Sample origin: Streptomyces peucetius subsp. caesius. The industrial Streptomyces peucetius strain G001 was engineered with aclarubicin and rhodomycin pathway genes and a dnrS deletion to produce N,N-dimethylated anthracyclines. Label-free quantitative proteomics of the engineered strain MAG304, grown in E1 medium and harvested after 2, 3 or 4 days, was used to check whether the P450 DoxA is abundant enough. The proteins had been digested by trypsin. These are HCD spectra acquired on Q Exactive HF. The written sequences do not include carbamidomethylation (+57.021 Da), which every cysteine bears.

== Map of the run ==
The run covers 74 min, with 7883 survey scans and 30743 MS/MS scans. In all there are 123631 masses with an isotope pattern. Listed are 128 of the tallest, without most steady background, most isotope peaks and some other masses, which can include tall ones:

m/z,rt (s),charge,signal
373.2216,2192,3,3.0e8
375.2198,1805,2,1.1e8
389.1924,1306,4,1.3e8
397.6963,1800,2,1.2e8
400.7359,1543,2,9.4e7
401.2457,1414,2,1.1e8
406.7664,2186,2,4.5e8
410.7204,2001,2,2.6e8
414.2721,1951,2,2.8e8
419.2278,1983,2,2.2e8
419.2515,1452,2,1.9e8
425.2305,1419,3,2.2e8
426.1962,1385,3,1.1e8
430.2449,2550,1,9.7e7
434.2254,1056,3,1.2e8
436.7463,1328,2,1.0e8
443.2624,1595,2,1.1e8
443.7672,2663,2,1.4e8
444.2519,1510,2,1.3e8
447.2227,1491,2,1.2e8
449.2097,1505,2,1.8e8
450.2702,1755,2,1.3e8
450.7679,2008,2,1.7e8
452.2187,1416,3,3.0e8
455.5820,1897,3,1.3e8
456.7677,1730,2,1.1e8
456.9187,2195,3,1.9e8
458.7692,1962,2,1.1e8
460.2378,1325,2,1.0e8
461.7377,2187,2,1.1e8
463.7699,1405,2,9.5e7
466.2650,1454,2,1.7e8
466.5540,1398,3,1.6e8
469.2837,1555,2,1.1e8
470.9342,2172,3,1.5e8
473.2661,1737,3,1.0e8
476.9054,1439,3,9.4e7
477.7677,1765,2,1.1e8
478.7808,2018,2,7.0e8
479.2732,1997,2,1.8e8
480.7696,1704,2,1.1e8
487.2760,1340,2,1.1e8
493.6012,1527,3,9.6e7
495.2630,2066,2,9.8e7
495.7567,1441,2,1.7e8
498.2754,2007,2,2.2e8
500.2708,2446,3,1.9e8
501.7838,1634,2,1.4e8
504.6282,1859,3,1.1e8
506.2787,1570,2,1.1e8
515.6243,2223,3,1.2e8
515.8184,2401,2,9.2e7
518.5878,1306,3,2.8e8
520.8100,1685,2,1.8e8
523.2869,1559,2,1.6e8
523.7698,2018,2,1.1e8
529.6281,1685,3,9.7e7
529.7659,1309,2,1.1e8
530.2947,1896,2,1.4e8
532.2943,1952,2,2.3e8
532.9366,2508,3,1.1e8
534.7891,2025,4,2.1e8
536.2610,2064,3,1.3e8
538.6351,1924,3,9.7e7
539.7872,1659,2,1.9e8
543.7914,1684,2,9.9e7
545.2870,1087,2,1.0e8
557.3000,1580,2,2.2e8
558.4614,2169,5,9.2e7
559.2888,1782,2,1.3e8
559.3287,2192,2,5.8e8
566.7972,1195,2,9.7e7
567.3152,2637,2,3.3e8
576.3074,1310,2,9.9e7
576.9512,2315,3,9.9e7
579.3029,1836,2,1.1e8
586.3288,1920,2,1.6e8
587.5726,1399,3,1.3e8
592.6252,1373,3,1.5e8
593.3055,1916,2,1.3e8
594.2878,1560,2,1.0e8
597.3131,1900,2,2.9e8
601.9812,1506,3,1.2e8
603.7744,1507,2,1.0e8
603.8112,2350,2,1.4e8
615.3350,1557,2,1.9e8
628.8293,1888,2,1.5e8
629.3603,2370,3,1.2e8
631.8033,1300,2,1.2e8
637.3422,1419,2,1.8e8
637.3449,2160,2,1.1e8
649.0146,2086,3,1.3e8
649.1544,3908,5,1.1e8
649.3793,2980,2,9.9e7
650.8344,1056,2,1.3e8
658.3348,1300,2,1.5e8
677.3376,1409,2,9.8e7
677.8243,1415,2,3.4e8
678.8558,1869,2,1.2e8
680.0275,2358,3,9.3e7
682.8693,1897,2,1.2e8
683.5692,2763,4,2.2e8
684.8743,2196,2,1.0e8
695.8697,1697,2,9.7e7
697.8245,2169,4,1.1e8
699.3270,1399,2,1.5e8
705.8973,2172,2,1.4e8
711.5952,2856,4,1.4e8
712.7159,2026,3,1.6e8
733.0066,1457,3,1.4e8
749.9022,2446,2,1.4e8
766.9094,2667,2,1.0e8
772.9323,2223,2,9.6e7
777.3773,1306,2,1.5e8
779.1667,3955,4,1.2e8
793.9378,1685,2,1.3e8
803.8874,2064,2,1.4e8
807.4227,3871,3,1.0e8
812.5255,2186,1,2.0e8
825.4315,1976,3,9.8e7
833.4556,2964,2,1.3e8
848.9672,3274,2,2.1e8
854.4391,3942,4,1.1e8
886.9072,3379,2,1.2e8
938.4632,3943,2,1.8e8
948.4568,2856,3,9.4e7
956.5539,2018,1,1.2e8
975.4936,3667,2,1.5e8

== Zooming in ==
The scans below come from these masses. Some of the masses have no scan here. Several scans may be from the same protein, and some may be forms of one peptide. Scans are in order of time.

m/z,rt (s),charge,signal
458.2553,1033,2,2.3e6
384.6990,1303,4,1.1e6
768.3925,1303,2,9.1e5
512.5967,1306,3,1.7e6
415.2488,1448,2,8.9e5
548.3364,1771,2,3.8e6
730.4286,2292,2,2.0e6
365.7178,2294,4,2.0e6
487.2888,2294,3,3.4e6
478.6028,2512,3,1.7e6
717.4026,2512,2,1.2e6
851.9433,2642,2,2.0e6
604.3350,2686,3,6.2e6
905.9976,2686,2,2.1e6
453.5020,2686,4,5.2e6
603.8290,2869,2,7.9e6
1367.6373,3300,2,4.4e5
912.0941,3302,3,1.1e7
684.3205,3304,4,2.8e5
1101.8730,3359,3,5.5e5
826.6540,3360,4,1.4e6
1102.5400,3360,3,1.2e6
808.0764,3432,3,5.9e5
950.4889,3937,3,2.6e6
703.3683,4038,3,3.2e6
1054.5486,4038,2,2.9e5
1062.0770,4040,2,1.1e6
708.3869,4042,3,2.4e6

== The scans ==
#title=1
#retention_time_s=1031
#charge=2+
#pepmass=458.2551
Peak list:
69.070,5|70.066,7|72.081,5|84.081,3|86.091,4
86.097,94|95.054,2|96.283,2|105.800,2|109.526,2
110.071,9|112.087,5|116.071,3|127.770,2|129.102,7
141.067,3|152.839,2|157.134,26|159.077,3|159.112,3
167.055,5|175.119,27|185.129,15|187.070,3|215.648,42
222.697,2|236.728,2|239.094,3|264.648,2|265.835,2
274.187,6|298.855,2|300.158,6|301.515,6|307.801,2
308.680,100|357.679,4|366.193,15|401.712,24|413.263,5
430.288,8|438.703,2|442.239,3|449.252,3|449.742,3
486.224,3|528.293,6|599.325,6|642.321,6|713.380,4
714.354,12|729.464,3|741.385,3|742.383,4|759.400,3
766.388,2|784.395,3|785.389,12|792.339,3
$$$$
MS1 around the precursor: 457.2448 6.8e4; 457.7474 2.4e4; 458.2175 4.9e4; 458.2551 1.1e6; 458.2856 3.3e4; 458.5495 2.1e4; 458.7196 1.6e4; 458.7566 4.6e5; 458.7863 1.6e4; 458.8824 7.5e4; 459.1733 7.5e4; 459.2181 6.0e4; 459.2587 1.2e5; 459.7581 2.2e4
Peaks accounted for: 175.12 y1 +R | 274.19 y2 +V | 430.29 y3 +R | 308.68 y5++ +AD | 366.19 y6++ +D | 401.71 y7++ +A | 185.13 b2 +IA | 300.16 b3 +D | 486.22 b5 +AD | 642.32 b6 +R | 741.39 b7 +V | 413.26 y3-NH3 | 528.29 y4-NH3 | 264.65 y4-NH3++ | 599.33 y5-NH3 | 714.35 y6-NH3 | 357.68 y6-NH3++ | 785.39 y7-NH3 | 157.13 a2 | 449.25 parent-H2O++ | 449.74 parent-NH3++ | 159.08 internal AD-CO | 187.07 internal AD | 442.24 internal ADRV | 72.08 imm V | 86.10 imm L/I | 112.09 imm R-NH3
Likeliest peptide: IADADRVR (prob. 0.90)
From: 2,3,4,5-tetrahydropyridine-2,6-dicarboxylate N-succinyltransferase (dapD, A0ABY6I6J4)

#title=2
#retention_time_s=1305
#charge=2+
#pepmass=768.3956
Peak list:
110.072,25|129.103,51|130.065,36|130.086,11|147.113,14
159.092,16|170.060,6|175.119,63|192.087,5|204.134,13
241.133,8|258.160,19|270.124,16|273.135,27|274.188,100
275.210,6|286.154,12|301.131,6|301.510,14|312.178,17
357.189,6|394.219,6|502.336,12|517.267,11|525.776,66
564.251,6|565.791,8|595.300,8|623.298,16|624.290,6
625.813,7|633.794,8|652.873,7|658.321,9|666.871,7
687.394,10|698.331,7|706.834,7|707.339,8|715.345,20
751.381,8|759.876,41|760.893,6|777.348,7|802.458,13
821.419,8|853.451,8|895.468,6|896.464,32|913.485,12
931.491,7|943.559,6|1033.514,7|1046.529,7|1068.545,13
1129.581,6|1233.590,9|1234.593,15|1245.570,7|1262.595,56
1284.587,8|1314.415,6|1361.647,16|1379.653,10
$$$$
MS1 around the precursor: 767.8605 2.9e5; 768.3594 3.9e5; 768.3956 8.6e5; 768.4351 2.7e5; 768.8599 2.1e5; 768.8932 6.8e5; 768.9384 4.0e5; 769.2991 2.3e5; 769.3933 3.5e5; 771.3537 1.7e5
Peaks accounted for: 175.12 y1 +R | 274.19 y2 +V | 687.39 y5 +RQE | 913.49 y7 +PE | 525.78 y8++ +H | 625.81 y10++ +AE | 286.15 b2 +WV | 357.19 b3 +A | 623.30 b5 +EH | 1262.60 b10 | 1361.65 b11 +V | 895.47 y7-H2O | 896.46 y7-NH3 | 1033.51 y8-NH3 | 517.27 y8-NH3++ | 1233.59 y10-NH3 | 1245.57 b10-NH3 | 258.16 a2 | 595.30 a5 | 1234.59 a10 | 759.88 parent-NH3++ | 110.07 imm H | 159.09 imm W
Likeliest peptide: WVAEHPERQEVR (prob. 0.90)

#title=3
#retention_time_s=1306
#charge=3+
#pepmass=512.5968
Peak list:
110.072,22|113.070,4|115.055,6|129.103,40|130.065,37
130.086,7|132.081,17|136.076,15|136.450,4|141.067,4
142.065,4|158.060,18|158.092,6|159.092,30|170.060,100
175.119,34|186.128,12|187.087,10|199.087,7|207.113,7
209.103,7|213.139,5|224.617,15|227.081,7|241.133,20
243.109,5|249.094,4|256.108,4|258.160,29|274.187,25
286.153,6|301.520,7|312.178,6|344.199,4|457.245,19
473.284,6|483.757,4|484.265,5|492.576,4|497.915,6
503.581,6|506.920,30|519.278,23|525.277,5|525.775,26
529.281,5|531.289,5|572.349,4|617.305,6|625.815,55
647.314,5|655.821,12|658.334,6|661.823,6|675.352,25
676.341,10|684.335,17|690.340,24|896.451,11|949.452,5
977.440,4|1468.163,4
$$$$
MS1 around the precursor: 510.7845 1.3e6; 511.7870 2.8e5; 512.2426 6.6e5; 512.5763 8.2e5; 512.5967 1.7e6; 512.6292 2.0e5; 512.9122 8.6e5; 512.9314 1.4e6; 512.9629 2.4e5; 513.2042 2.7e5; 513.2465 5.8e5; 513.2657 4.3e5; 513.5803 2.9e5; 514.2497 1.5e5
The same neutral mass as scan 2, in a different charge state and at about the same time. The peaks in common include that scan's b2, y1, y2, y8++ and y10++.
Peaks accounted for: 175.12 y1 +R | 274.19 y2 +V | 531.29 y4 +QE | 344.20 y5++ +R | 457.25 y7++ +PE | 525.78 y8++ +H | 625.82 y10++ +AE | 675.35 y11++ +V | 286.15 b2 +WV | 158.09 y1-NH3 | 896.45 y7-NH3 | 617.31 y10-NH3++ | 258.16 a2 | 506.92 parent-NH3+++ | 110.07 imm H | 159.09 imm W
Likeliest peptide: WVAEHPERQEVR (prob. 0.99)

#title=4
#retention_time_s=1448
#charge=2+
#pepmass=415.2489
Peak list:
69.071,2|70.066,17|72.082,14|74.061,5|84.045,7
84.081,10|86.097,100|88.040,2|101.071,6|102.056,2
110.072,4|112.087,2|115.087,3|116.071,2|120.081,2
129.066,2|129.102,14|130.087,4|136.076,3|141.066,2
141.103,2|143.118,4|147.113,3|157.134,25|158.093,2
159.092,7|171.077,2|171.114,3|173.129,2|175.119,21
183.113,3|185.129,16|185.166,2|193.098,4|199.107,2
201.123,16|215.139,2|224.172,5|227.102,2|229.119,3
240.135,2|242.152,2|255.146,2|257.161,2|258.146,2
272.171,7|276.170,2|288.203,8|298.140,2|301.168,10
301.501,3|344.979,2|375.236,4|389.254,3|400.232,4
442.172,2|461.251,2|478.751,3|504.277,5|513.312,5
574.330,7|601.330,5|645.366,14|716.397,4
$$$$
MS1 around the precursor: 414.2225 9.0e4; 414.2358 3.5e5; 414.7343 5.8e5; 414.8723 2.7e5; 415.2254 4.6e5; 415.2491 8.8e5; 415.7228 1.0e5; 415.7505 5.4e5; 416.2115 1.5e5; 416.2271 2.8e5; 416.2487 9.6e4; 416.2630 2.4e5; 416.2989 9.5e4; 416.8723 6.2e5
Peaks accounted for: 175.12 y1 +R | 276.17 y2 +T | 389.25 y3 +L | 574.33 y5 +GQ | 645.37 y6 +A | 716.40 y7 +A | 185.13 b2 +LA | 158.09 y1-NH3 | 157.13 a2 | 129.07 internal AG | 215.14 internal LT | 242.15 internal QL | 74.06 imm T | 84.05 imm Q-NH3 | 86.10 imm L/I | 101.07 imm Q | 112.09 imm R-NH3
Likeliest peptide: LAAGQLTR (prob. 0.99)

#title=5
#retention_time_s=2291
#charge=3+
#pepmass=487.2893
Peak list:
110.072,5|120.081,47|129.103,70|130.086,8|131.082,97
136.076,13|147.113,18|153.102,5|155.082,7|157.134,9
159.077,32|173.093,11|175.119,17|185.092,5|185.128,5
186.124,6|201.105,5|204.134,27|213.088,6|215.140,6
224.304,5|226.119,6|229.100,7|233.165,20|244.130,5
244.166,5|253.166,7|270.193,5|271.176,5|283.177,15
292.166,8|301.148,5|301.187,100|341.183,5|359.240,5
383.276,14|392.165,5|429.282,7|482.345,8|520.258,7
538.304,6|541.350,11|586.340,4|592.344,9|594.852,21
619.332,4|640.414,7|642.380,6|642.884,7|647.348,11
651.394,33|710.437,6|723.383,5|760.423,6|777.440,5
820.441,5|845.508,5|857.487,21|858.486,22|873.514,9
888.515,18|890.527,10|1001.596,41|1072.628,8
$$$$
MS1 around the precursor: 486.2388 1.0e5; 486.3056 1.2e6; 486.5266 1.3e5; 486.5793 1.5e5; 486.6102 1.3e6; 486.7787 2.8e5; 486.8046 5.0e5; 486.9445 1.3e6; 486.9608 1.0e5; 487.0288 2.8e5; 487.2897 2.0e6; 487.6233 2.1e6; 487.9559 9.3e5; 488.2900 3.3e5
Peaks accounted for: 147.11 y1 +K | 204.13 y2 +G | 301.19 y3 +P | 429.28 y4 +K | 592.34 y5 +Y | 723.38 y6 +M | 820.44 y7 +P | 538.30 y9++ +RV | 594.85 y10++ +I | 651.39 y11++ +L | 159.08 b2 +SA | 541.35 b5 +LIR | 271.18 b5++ | 640.41 b6 +V | 129.10 y1-H2O | 130.09 y1-NH3 | 186.12 y2-H2O | 283.18 y3-H2O | 586.34 y10-NH3++ | 642.88 y11-NH3++ | 131.08 a2 | 244.17 a3 | 155.08 internal PG | 157.13 internal AL-CO | 185.13 internal AL | 201.11 internal PM-CO | 229.10 internal PM | 270.19 internal IR | 292.17 internal YK | 383.28 internal LIR | 392.17 internal PMY | 482.35 internal LIRV | 520.26 internal PMYK | 136.08 imm Y
Likeliest peptide: SALIRVPMYKPGK (prob. 0.99)
From: Glutamine synthetase family protein (OGH68_09860, A0ABY6I7N5)

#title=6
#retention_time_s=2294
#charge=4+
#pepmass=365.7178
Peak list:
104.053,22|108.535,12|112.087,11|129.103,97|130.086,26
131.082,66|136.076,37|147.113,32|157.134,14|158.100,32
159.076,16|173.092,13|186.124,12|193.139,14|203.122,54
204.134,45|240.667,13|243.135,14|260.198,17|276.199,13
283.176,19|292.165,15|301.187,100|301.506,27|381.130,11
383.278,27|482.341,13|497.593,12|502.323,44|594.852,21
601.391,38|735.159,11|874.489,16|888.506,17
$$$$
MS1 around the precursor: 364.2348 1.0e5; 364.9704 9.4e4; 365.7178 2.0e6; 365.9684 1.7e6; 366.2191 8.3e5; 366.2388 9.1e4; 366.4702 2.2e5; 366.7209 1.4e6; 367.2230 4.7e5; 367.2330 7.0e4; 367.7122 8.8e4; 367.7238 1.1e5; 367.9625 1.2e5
Same neutral mass as scan 5, at another charge and at about the same time. Recurring here: scan 5's b2, y1, y2, y3 and y10++.
Peaks accounted for: 147.11 y1 +K | 204.13 y2 +G | 301.19 y3 +P | 594.85 y10++ | 159.08 b2 +SA | 129.10 y1-H2O | 130.09 y1-NH3 | 186.12 y2-H2O | 283.18 y3-H2O | 131.08 a2 | 383.28 internal LIR | 482.34 internal LIRV | 104.05 imm M | 112.09 imm R-NH3 | 136.08 imm Y
Likeliest peptide: SALIRVPMYKPGK (prob. 0.90)
From: Glutamine synthetase family protein (OGH68_09860, A0ABY6I7N5)

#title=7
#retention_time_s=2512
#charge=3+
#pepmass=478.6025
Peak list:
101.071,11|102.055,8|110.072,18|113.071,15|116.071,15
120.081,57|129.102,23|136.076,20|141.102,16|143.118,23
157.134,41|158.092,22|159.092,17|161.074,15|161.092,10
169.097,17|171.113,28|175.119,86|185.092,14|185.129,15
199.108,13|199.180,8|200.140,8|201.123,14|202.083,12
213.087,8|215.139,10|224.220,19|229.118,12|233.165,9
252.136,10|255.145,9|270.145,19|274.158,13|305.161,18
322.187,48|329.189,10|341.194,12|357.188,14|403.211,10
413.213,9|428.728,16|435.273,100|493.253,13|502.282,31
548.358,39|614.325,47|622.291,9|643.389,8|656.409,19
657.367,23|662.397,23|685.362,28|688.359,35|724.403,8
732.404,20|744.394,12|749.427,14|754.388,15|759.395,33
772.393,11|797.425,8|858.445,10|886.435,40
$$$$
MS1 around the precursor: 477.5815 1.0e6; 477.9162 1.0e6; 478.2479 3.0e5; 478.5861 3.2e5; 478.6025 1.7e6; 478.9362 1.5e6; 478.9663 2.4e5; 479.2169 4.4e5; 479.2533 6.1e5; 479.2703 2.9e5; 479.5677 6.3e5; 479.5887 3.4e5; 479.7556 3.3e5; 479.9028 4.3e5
Peaks accounted for: 175.12 y1 +R | 322.19 y2 +F | 435.27 y3 +L | 548.36 y4 +I | 662.40 y5 +N | 749.43 y6 +S | 357.19 b3 +ARE | 614.33 b6 +LSG | 685.36 b7 +A | 772.39 b8 +S | 886.44 b9 +N | 158.09 y1-NH3 | 305.16 y2-NH3 | 732.40 y6-NH3 | 754.39 b8-H2O | 329.19 a3 | 657.37 a7 | 744.39 a8 | 858.45 a9 | 201.12 internal LS | 202.08 internal SN | 102.06 imm E | 120.08 imm F
Likeliest peptide: ARELSGASNILFR (prob. 0.99)
From: 2,3,4,5-tetrahydropyridine-2,6-dicarboxylate N-succinyltransferase (dapD, A0ABY6I6J4)

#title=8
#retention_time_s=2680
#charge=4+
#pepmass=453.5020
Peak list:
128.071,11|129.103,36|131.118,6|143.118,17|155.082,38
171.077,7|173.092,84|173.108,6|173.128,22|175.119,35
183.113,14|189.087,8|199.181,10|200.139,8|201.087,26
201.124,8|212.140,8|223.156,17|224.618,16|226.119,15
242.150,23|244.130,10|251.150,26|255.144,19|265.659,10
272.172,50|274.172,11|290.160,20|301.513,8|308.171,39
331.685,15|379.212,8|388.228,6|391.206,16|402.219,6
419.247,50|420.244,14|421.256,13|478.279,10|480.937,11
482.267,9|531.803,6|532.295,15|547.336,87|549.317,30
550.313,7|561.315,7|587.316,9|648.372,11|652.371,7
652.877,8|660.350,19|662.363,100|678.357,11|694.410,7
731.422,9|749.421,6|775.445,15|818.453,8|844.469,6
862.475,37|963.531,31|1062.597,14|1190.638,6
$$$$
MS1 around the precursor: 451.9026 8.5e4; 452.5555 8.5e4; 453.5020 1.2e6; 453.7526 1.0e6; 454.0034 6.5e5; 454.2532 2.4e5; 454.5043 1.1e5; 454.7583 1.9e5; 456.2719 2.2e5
Peaks accounted for: 175.12 y1 +R | 272.17 y2 +P | 547.34 y4 +KF | 274.17 y4++ | 662.36 y5 +D | 331.69 y5++ | 775.45 y6 +I | 388.23 y6++ | 862.48 y7 +S | 963.53 y8 +T | 482.27 y8++ | 1062.60 y9 +V | 531.80 y9++ | 652.37 y11++ +LQ | 480.94 y12+++ +H | 201.09 b2 +AE | 255.14 y2-NH3 | 402.22 y3-NH3 | 265.66 y4-NH3++ | 844.47 y7-H2O | 587.32 y10-NH3++ | 173.09 a2 | 171.08 internal TS-H2O | 173.13 internal VT-CO | 183.11 internal VT-H2O | 189.09 internal TS | 201.12 internal VT | 223.16 internal LH-CO | 242.15 internal LQ | 244.13 internal DK | 251.15 internal LH | 308.17 internal GLH | 379.21 internal HLQ | 421.26 internal GLHL | 478.28 internal HLQV | 652.88 y11++ isotope
Likeliest peptide: AEGLHLQVTSIDKFPR (prob. 0.99)
From: 2,3,4,5-tetrahydropyridine-2,6-dicarboxylate N-succinyltransferase (dapD, A0ABY6I6J4)

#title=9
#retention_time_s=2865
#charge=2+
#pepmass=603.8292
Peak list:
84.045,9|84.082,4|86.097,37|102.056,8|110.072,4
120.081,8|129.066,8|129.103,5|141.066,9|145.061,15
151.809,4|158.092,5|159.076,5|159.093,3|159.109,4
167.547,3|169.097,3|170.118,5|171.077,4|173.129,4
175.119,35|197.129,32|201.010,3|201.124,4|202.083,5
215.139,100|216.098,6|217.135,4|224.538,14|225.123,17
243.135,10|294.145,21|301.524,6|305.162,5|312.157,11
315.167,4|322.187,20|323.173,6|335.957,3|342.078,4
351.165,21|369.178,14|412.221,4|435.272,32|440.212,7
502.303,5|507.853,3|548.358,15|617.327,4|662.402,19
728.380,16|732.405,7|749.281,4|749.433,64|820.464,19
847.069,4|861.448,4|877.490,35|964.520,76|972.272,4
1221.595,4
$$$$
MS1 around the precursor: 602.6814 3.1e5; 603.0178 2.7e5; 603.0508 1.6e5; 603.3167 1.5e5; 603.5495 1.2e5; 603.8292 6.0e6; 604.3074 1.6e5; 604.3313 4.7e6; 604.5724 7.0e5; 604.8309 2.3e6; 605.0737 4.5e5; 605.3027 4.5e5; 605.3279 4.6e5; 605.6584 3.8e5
Compared with scan 7, this peptide measures about 227.14 Da lighter. Recurring here: scan 7's y1, y2, y3, y4, y5 and y6.
Peaks accounted for: 175.12 y1 +R | 322.19 y2 +F | 435.27 y3 +L | 548.36 y4 +I | 662.40 y5 +N | 749.43 y6 +S | 820.46 y7 +A | 877.49 y8 +G | 964.52 y9 +S | 243.14 b2 +EL | 158.09 y1-NH3 | 305.16 y2-NH3 | 732.41 y6-NH3 | 225.12 b2-H2O | 312.16 b3-H2O | 369.18 b4-H2O | 440.21 b5-H2O | 102.06 a1 | 215.14 a2 | 129.07 internal GA | 141.07 internal AS-H2O | 145.06 internal SG | 159.08 internal AS | 173.13 internal LS-CO | 201.12 internal LS | 202.08 internal SN | 216.10 internal SGA | 315.17 internal SNI | 84.05 imm E-H2O | 86.10 imm L/I | 120.08 imm F
Likeliest peptide: ELSGASNILFR (prob. 0.99)
From: 2,3,4,5-tetrahydropyridine-2,6-dicarboxylate N-succinyltransferase (dapD, A0ABY6I6J4)

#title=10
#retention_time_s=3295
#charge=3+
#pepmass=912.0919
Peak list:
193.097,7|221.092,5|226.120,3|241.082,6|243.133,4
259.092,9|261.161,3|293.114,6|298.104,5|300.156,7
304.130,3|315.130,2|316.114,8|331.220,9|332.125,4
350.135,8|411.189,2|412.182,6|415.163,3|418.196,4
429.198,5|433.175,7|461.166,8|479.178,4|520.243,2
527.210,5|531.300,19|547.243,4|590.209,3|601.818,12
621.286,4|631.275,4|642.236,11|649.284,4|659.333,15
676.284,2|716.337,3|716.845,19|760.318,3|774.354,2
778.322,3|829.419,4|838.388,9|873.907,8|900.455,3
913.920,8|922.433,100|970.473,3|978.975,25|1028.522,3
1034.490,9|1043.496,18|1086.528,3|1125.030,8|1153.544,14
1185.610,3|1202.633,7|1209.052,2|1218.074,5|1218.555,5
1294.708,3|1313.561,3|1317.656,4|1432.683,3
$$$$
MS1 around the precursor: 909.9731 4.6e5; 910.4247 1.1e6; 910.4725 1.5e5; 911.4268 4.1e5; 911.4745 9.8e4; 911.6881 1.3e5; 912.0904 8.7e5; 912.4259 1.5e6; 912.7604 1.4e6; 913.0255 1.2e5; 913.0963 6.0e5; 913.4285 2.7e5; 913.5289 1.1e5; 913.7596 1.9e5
Peaks accounted for: 331.22 y2 +RR | 531.30 y4 +AE | 1202.63 y10 | 601.82 y10++ | 1317.66 y11 +D | 659.33 y11++ | 1432.68 y12 +D | 716.85 y12++ | 774.35 y13++ +D | 838.39 y15++ +GA | 873.91 y16++ +A | 922.43 y17++ +P | 978.98 y18++ +L | 1043.50 y19++ +E | 1125.03 y20++ +Y | 1153.54 y21++ +G | 300.16 b3 +GIE | 429.20 b4 +E | 649.28 b6 +GY | 778.32 b7 +E | 716.34 y6-NH3 | 829.42 y7-NH3 | 900.46 y8-NH3 | 1086.53 y9-NH3 | 1185.61 y10-NH3 | 913.92 y17-NH3++ | 1034.49 y19-H2O++ | 1209.05 y22-H2O++ | 411.19 b4-H2O | 631.28 b6-H2O | 760.32 b7-H2O | 621.29 a6 | 193.10 internal GY-CO | 221.09 internal GY | 226.12 internal PAG | 241.08 internal EE-H2O | 243.13 internal IE | 259.09 internal EE | 293.11 internal YE | 298.10 internal EEG-H2O | 315.13 internal AGAD | 316.11 internal EEG | 332.13 internal EGY-H2O | 350.14 internal EGY | 412.18 internal PAGAD | 479.18 internal EEGY | 527.21 internal PAGADD
Likeliest peptide: GIEEGYELPAGADDDVWALSDAERR (prob. 0.99)
From: Glutamine synthetase family protein (OGH68_09860, A0ABY6I7N5)

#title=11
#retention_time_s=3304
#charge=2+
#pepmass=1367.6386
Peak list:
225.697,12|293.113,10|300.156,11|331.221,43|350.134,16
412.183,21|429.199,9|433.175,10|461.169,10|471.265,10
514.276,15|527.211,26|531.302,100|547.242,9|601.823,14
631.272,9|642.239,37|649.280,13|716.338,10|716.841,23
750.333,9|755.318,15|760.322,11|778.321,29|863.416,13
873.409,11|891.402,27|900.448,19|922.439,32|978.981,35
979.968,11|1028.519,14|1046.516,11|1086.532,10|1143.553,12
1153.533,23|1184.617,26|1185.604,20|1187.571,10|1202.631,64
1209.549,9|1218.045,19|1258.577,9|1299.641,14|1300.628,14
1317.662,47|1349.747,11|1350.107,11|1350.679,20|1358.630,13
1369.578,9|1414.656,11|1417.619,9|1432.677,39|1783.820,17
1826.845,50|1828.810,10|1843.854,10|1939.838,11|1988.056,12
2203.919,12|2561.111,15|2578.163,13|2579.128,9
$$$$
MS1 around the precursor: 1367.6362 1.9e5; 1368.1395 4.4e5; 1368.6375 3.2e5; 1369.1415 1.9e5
Same neutral mass as scan 10, at another charge and at about the same time. Recurring here: scan 10's y4, y10, y11, y12, y12++, y17++, y18++ and y21++.
Peaks accounted for: 331.22 y2 +RR | 531.30 y4 +AE | 1202.63 y10 | 1317.66 y11 +D | 1432.68 y12 +D | 716.84 y12++ | 1843.85 y17 | 922.44 y17++ | 978.98 y18++ +L | 1153.53 y21++ +GYE | 1218.05 y22++ +E | 300.16 b3 +GIE | 429.20 b4 +E | 649.28 b6 +GY | 778.32 b7 +E | 891.40 b8 +L | 1187.57 b12 | 1417.62 b14 +DD | 514.28 y4-NH3 | 716.34 y6-NH3 | 900.45 y8-NH3 | 1086.53 y9-NH3 | 1184.62 y10-H2O | 1185.60 y10-NH3 | 1299.64 y11-H2O | 1300.63 y11-NH3 | 1414.66 y12-H2O | 1826.85 y17-NH3 | 1209.55 y22-NH3++ | 631.27 b6-H2O | 760.32 b7-H2O | 873.41 b8-H2O | 750.33 a7 | 863.42 a8 | 1358.63 parent-H2O++ | 293.11 internal YE | 350.13 internal EGY | 412.18 internal PAGAD | 527.21 internal PAGADD
Likeliest peptide: GIEEGYELPAGADDDVWALSDAERR (prob. 0.90)
From: Glutamine synthetase family protein (OGH68_09860, A0ABY6I7N5)

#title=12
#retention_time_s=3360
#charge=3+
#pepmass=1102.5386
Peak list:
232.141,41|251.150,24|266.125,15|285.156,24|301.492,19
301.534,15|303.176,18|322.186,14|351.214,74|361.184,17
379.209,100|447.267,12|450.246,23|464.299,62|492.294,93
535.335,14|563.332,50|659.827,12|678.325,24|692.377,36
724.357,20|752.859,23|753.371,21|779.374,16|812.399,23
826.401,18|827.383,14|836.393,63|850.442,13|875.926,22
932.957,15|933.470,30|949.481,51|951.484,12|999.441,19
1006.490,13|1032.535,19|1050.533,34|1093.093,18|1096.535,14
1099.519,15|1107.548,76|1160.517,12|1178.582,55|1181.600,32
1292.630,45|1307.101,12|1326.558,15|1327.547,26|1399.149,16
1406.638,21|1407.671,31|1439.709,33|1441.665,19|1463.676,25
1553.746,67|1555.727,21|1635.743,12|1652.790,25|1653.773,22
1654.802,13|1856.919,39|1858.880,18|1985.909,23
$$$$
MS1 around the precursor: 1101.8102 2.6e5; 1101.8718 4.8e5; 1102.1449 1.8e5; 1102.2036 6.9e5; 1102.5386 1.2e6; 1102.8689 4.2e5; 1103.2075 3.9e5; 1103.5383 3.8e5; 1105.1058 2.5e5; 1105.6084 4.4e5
Peaks accounted for: 232.14 y2 +GR | 361.18 y3 +E | 678.33 y6 +SMV | 779.37 y7 +T | 836.39 y8 +G | 949.48 y9 +L | 1050.53 y10 +T | 1107.55 y11 +G | 1178.58 y12 +A | 1292.63 y13 +N | 1439.71 y14 +F | 1553.75 y15 +N | 1652.79 y16 +V | 1856.92 y18 +GF | 1406.64 y27++ | 379.21 b4 | 492.29 b5 +L | 563.33 b6 +A | 692.38 b7 +E | 850.44 b9 +GT | 951.48 b10 +T | 1181.60 b12 +VM | 659.83 b13++ +H | 724.36 b14++ +E | 752.86 b15++ +G | 826.40 b16++ +F | 875.93 b17++ +V | 932.96 b18++ +N | 1006.49 b19++ +F | 933.47 b10-H2O | 1032.54 b11-H2O | 351.21 a4 | 464.30 a5 | 535.34 a6 | 251.15 internal HL | 266.13 internal GAH | 322.19 internal AHL
Likeliest peptide: LGAHLAEGTTVMHEGFVNFNAGTLGTSMVEGR with an M+2 precursor (prob. 0.99)
From: 2,3,4,5-tetrahydropyridine-2,6-dicarboxylate N-succinyltransferase (dapD, A0ABY6I6J4)

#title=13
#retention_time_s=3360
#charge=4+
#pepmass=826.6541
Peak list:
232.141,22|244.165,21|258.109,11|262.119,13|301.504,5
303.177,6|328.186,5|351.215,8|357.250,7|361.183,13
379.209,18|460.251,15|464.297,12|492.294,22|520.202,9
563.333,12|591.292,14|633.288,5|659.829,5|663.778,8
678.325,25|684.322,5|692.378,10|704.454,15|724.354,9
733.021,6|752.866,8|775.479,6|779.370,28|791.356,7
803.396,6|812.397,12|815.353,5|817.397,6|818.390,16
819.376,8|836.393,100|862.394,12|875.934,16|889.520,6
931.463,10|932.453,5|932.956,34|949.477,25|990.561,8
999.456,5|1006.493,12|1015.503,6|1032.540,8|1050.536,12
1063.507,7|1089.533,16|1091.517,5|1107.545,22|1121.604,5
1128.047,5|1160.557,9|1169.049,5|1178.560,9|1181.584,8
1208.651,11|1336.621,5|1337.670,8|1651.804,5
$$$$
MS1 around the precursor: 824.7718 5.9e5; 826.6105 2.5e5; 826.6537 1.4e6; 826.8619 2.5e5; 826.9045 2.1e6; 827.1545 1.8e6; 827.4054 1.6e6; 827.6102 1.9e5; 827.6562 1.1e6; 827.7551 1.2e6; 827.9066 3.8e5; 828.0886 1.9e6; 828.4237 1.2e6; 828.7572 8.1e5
Peaks accounted for: 232.14 y2 +GR | 361.18 y3 +E | 460.25 y4 +V | 591.29 y5 +M | 678.33 y6 +S | 779.37 y7 +T | 836.39 y8 +G | 949.48 y9 +L | 1050.54 y10 +T | 1107.55 y11 +G | 379.21 b4 | 492.29 b5 +L | 563.33 b6 +A | 692.38 b7 +E | 659.83 b13++ | 724.35 b14++ +E | 752.87 b15++ +G | 1651.80 b16 +F | 875.93 b17++ +V | 932.96 b18++ +N | 1006.49 b19++ +F | 1063.51 b20++ +N | 733.02 b21+++ +A | 818.39 y8-H2O | 931.46 y9-H2O | 932.45 y9-NH3 | 1089.53 y11-H2O | 1032.54 b11-H2O | 817.40 b16-H2O++ | 1169.05 b23-H2O++ | 351.22 a4 | 464.30 a5 | 258.11 internal AEG | 262.12 internal NF
Likeliest peptide: LGAHLAEGTTVMHEGFVNFNAGTLGTSMVEGR (prob. 0.99)
From: 2,3,4,5-tetrahydropyridine-2,6-dicarboxylate N-succinyltransferase (dapD, A0ABY6I6J4)

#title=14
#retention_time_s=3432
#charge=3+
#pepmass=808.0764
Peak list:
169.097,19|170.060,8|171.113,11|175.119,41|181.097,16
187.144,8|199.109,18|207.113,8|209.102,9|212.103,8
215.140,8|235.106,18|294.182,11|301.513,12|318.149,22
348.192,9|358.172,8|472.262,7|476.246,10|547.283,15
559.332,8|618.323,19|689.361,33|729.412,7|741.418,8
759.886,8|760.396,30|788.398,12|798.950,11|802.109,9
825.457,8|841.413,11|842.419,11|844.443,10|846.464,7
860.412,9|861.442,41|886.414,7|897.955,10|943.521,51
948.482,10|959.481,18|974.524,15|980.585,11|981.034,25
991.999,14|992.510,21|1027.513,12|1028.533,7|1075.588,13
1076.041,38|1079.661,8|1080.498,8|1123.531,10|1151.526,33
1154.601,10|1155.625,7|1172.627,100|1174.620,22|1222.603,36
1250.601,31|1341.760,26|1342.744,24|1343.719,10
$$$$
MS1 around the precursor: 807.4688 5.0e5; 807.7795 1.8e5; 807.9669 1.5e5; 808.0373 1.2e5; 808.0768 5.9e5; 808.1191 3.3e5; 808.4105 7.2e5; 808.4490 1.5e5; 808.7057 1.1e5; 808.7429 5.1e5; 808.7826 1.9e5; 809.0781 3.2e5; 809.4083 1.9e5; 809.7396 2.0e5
Peaks accounted for: 175.12 y1 +R | 476.25 y4 +ATE | 547.28 y5 +A | 618.32 y6 +A | 689.36 y7 +A | 760.40 y8 +A | 861.44 y9 +T | 974.52 y10 +L | 1075.59 y11 +T | 1172.63 y12 +P | 1342.74 y14 +AV | 860.41 b7 | 1080.50 b9 +YG | 1151.53 b10 +A | 1250.60 b11 +V | 1154.60 y12-H2O | 1123.53 a10 | 1222.60 a11
Likeliest peptide: TFRDGPWYGAVPTLTAAAAATER (prob. 0.99)
From: LLM class flavin-dependent oxidoreductase (OGH68_18330, A0ABY6IBB3)

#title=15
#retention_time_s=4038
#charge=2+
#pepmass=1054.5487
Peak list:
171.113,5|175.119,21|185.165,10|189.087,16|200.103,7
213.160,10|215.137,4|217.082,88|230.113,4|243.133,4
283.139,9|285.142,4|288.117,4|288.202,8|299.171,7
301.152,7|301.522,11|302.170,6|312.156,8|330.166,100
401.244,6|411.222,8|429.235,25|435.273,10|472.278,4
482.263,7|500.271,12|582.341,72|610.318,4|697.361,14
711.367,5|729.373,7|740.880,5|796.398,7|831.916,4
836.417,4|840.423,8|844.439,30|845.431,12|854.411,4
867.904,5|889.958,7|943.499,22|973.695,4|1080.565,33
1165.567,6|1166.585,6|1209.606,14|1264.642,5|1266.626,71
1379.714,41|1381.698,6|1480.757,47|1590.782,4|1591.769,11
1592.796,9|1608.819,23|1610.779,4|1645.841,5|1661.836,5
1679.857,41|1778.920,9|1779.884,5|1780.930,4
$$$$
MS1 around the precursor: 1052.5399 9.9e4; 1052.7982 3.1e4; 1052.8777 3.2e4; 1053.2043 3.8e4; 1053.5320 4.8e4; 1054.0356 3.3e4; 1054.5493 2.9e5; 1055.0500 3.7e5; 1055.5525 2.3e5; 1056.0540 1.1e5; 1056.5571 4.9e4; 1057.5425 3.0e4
Peaks accounted for: 175.12 y1 +R | 288.20 y2 +L | 435.27 y3 +F | 582.34 y4 +F | 697.36 y5 +D | 844.44 y6 +F | 943.50 y7 +V | 1080.57 y8 +H | 1209.61 y9 +E | 1266.63 y10 +G | 1379.71 y11 +L | 1480.76 y12 +T | 740.88 y12++ | 1608.82 y13 +Q | 1679.86 y14 +A | 840.42 y14++ | 1778.92 y15 +V | 889.96 y15++ | 217.08 b2 +SE | 330.17 b3 +L | 429.24 b4 +V | 500.27 b5 +A | 729.37 b7 +QT | 1165.57 b11 | 1264.64 b12 +V | 1590.78 y13-H2O | 1591.77 y13-NH3 | 796.40 y13-NH3++ | 1661.84 y14-H2O | 831.92 y14-NH3++ | 312.16 b3-H2O | 411.22 b4-H2O | 482.26 b5-H2O | 610.32 b6-H2O | 711.37 b7-H2O | 189.09 a2 | 302.17 a3 | 472.28 a5 | 171.11 internal VA | 185.17 internal LV-CO | 200.10 internal AQ | 213.16 internal LV | 215.14 internal TL | 230.11 internal QT | 243.13 internal EL | 283.14 internal AQT-H2O | 299.17 internal VAQ | 301.15 internal AQT
Likeliest peptide: SELVAQTLGEHVFDFFLR (prob. 0.99)
From: Glutamine synthetase family protein (OGH68_09860, A0ABY6I7N5)

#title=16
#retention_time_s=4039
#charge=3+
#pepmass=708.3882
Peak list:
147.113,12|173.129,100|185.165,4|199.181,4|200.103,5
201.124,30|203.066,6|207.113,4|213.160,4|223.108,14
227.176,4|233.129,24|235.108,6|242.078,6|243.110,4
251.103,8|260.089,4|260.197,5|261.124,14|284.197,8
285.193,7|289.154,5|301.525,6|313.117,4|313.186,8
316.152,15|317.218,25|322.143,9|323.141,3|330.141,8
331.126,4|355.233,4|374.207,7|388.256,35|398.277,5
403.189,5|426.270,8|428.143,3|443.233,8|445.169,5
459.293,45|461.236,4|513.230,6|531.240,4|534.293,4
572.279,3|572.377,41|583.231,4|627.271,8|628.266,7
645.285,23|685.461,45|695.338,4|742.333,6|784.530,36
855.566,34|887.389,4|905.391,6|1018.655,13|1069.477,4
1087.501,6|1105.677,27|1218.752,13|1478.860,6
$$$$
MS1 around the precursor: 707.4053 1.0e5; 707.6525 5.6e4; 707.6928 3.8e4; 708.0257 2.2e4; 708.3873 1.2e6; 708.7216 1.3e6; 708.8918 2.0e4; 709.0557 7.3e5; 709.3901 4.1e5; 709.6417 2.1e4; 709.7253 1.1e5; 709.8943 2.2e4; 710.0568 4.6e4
Peaks accounted for: 147.11 y1 +K | 260.20 y2 +L | 317.22 y3 +G | 388.26 y4 +A | 459.29 y5 +A | 572.38 y6 +L | 685.46 y7 +L | 784.53 y8 +V | 855.57 y9 +A | 1218.75 y12 +LSY | 1478.86 y14 +PY | 201.12 b2 +SL | 316.15 b3 +D | 531.24 b6 +SGA | 645.29 b7 +N | 742.33 b8 +P | 905.39 b9 +Y | 513.23 b6-H2O | 627.27 b7-H2O | 887.39 b9-H2O | 1087.50 b11-H2O | 173.13 a2 | 185.17 internal VL-CO | 199.18 internal LL-CO | 200.10 internal AAG | 203.07 internal DS | 207.11 internal YA-CO | 213.16 internal VL | 223.11 internal SY-CO | 227.18 internal LL | 233.13 internal PY-CO | 235.11 internal YA | 242.08 internal DSG-H2O | 243.11 internal GAN | 251.10 internal SY | 260.09 internal DSG | 261.12 internal PY | 284.20 internal AVL | 313.19 internal LAAG | 322.14 internal SYA | 330.14 internal SGAN | 331.13 internal DSGA | 374.21 internal PYL | 461.24 internal PYLS | 695.34 internal PYLSYA
Likeliest peptide: SLDSGANPYLSYAVLLAAGLK (prob. 0.99)
From: Glutamine synthetase family protein (OGH68_09860, A0ABY6I7N5)

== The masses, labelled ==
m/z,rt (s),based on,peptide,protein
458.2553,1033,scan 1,IADADRVR,dapD
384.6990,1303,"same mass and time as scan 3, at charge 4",WVAEHPERQEVR,-
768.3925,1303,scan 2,WVAEHPERQEVR,-
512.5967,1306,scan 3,WVAEHPERQEVR,-
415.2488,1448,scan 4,LAAGQLTR,-
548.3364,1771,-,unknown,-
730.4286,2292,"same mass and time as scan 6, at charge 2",SALIRVPMYKPGK,Glutamine synthetase family protein (A0ABY6I7N5)
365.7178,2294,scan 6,SALIRVPMYKPGK,Glutamine synthetase family protein (A0ABY6I7N5)
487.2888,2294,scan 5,SALIRVPMYKPGK,Glutamine synthetase family protein (A0ABY6I7N5)
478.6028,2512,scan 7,ARELSGASNILFR,dapD
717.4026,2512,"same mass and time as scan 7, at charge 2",ARELSGASNILFR,dapD
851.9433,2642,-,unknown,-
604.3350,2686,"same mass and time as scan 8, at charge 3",AEGLHLQVTSIDKFPR,dapD
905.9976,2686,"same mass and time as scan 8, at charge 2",AEGLHLQVTSIDKFPR,dapD
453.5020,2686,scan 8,AEGLHLQVTSIDKFPR,dapD
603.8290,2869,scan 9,ELSGASNILFR,dapD
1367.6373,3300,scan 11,GIEEGYELPAGADDDVWALSDAERR,Glutamine synthetase family protein (A0ABY6I7N5)
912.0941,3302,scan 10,GIEEGYELPAGADDDVWALSDAERR,Glutamine synthetase family protein (A0ABY6I7N5)
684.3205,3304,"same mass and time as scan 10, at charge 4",GIEEGYELPAGADDDVWALSDAERR,Glutamine synthetase family protein (A0ABY6I7N5)
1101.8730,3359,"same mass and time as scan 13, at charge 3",LGAHLAEGTTVMHEGFVNFNAGTLGTSMVEGR,dapD
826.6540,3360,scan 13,LGAHLAEGTTVMHEGFVNFNAGTLGTSMVEGR,dapD
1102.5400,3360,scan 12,LGAHLAEGTTVMHEGFVNFNAGTLGTSMVEGR with an M+2 precursor,dapD
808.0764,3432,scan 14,TFRDGPWYGAVPTLTAAAAATER,LLM class flavin-dependent oxidoreductase (A0ABY6IBB3)
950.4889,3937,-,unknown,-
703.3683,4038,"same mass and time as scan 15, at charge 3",SELVAQTLGEHVFDFFLR,Glutamine synthetase family protein (A0ABY6I7N5)
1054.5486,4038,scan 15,SELVAQTLGEHVFDFFLR,Glutamine synthetase family protein (A0ABY6I7N5)
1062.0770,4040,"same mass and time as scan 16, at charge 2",SLDSGANPYLSYAVLLAAGLK,Glutamine synthetase family protein (A0ABY6I7N5)
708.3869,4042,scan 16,SLDSGANPYLSYAVLLAAGLK,Glutamine synthetase family protein (A0ABY6I7N5)

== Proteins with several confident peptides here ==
- Scans 1, 7, 8, 9, 12 and 13: 5 peptides of 2,3,4,5-tetrahydropyridine-2,6-dicarboxylate N-succinyltransferase (dapD, A0ABY6I6J4). These scans cover residues 147-162, 174-213 and 290-302 of its 330 residues.
- Scans 5, 6, 10, 11, 15 and 16: 4 peptides of Glutamine synthetase family protein (OGH68_09860, A0ABY6I7N5). These scans cover residues 323-335, 345-390 and 411-428 of its 453 residues.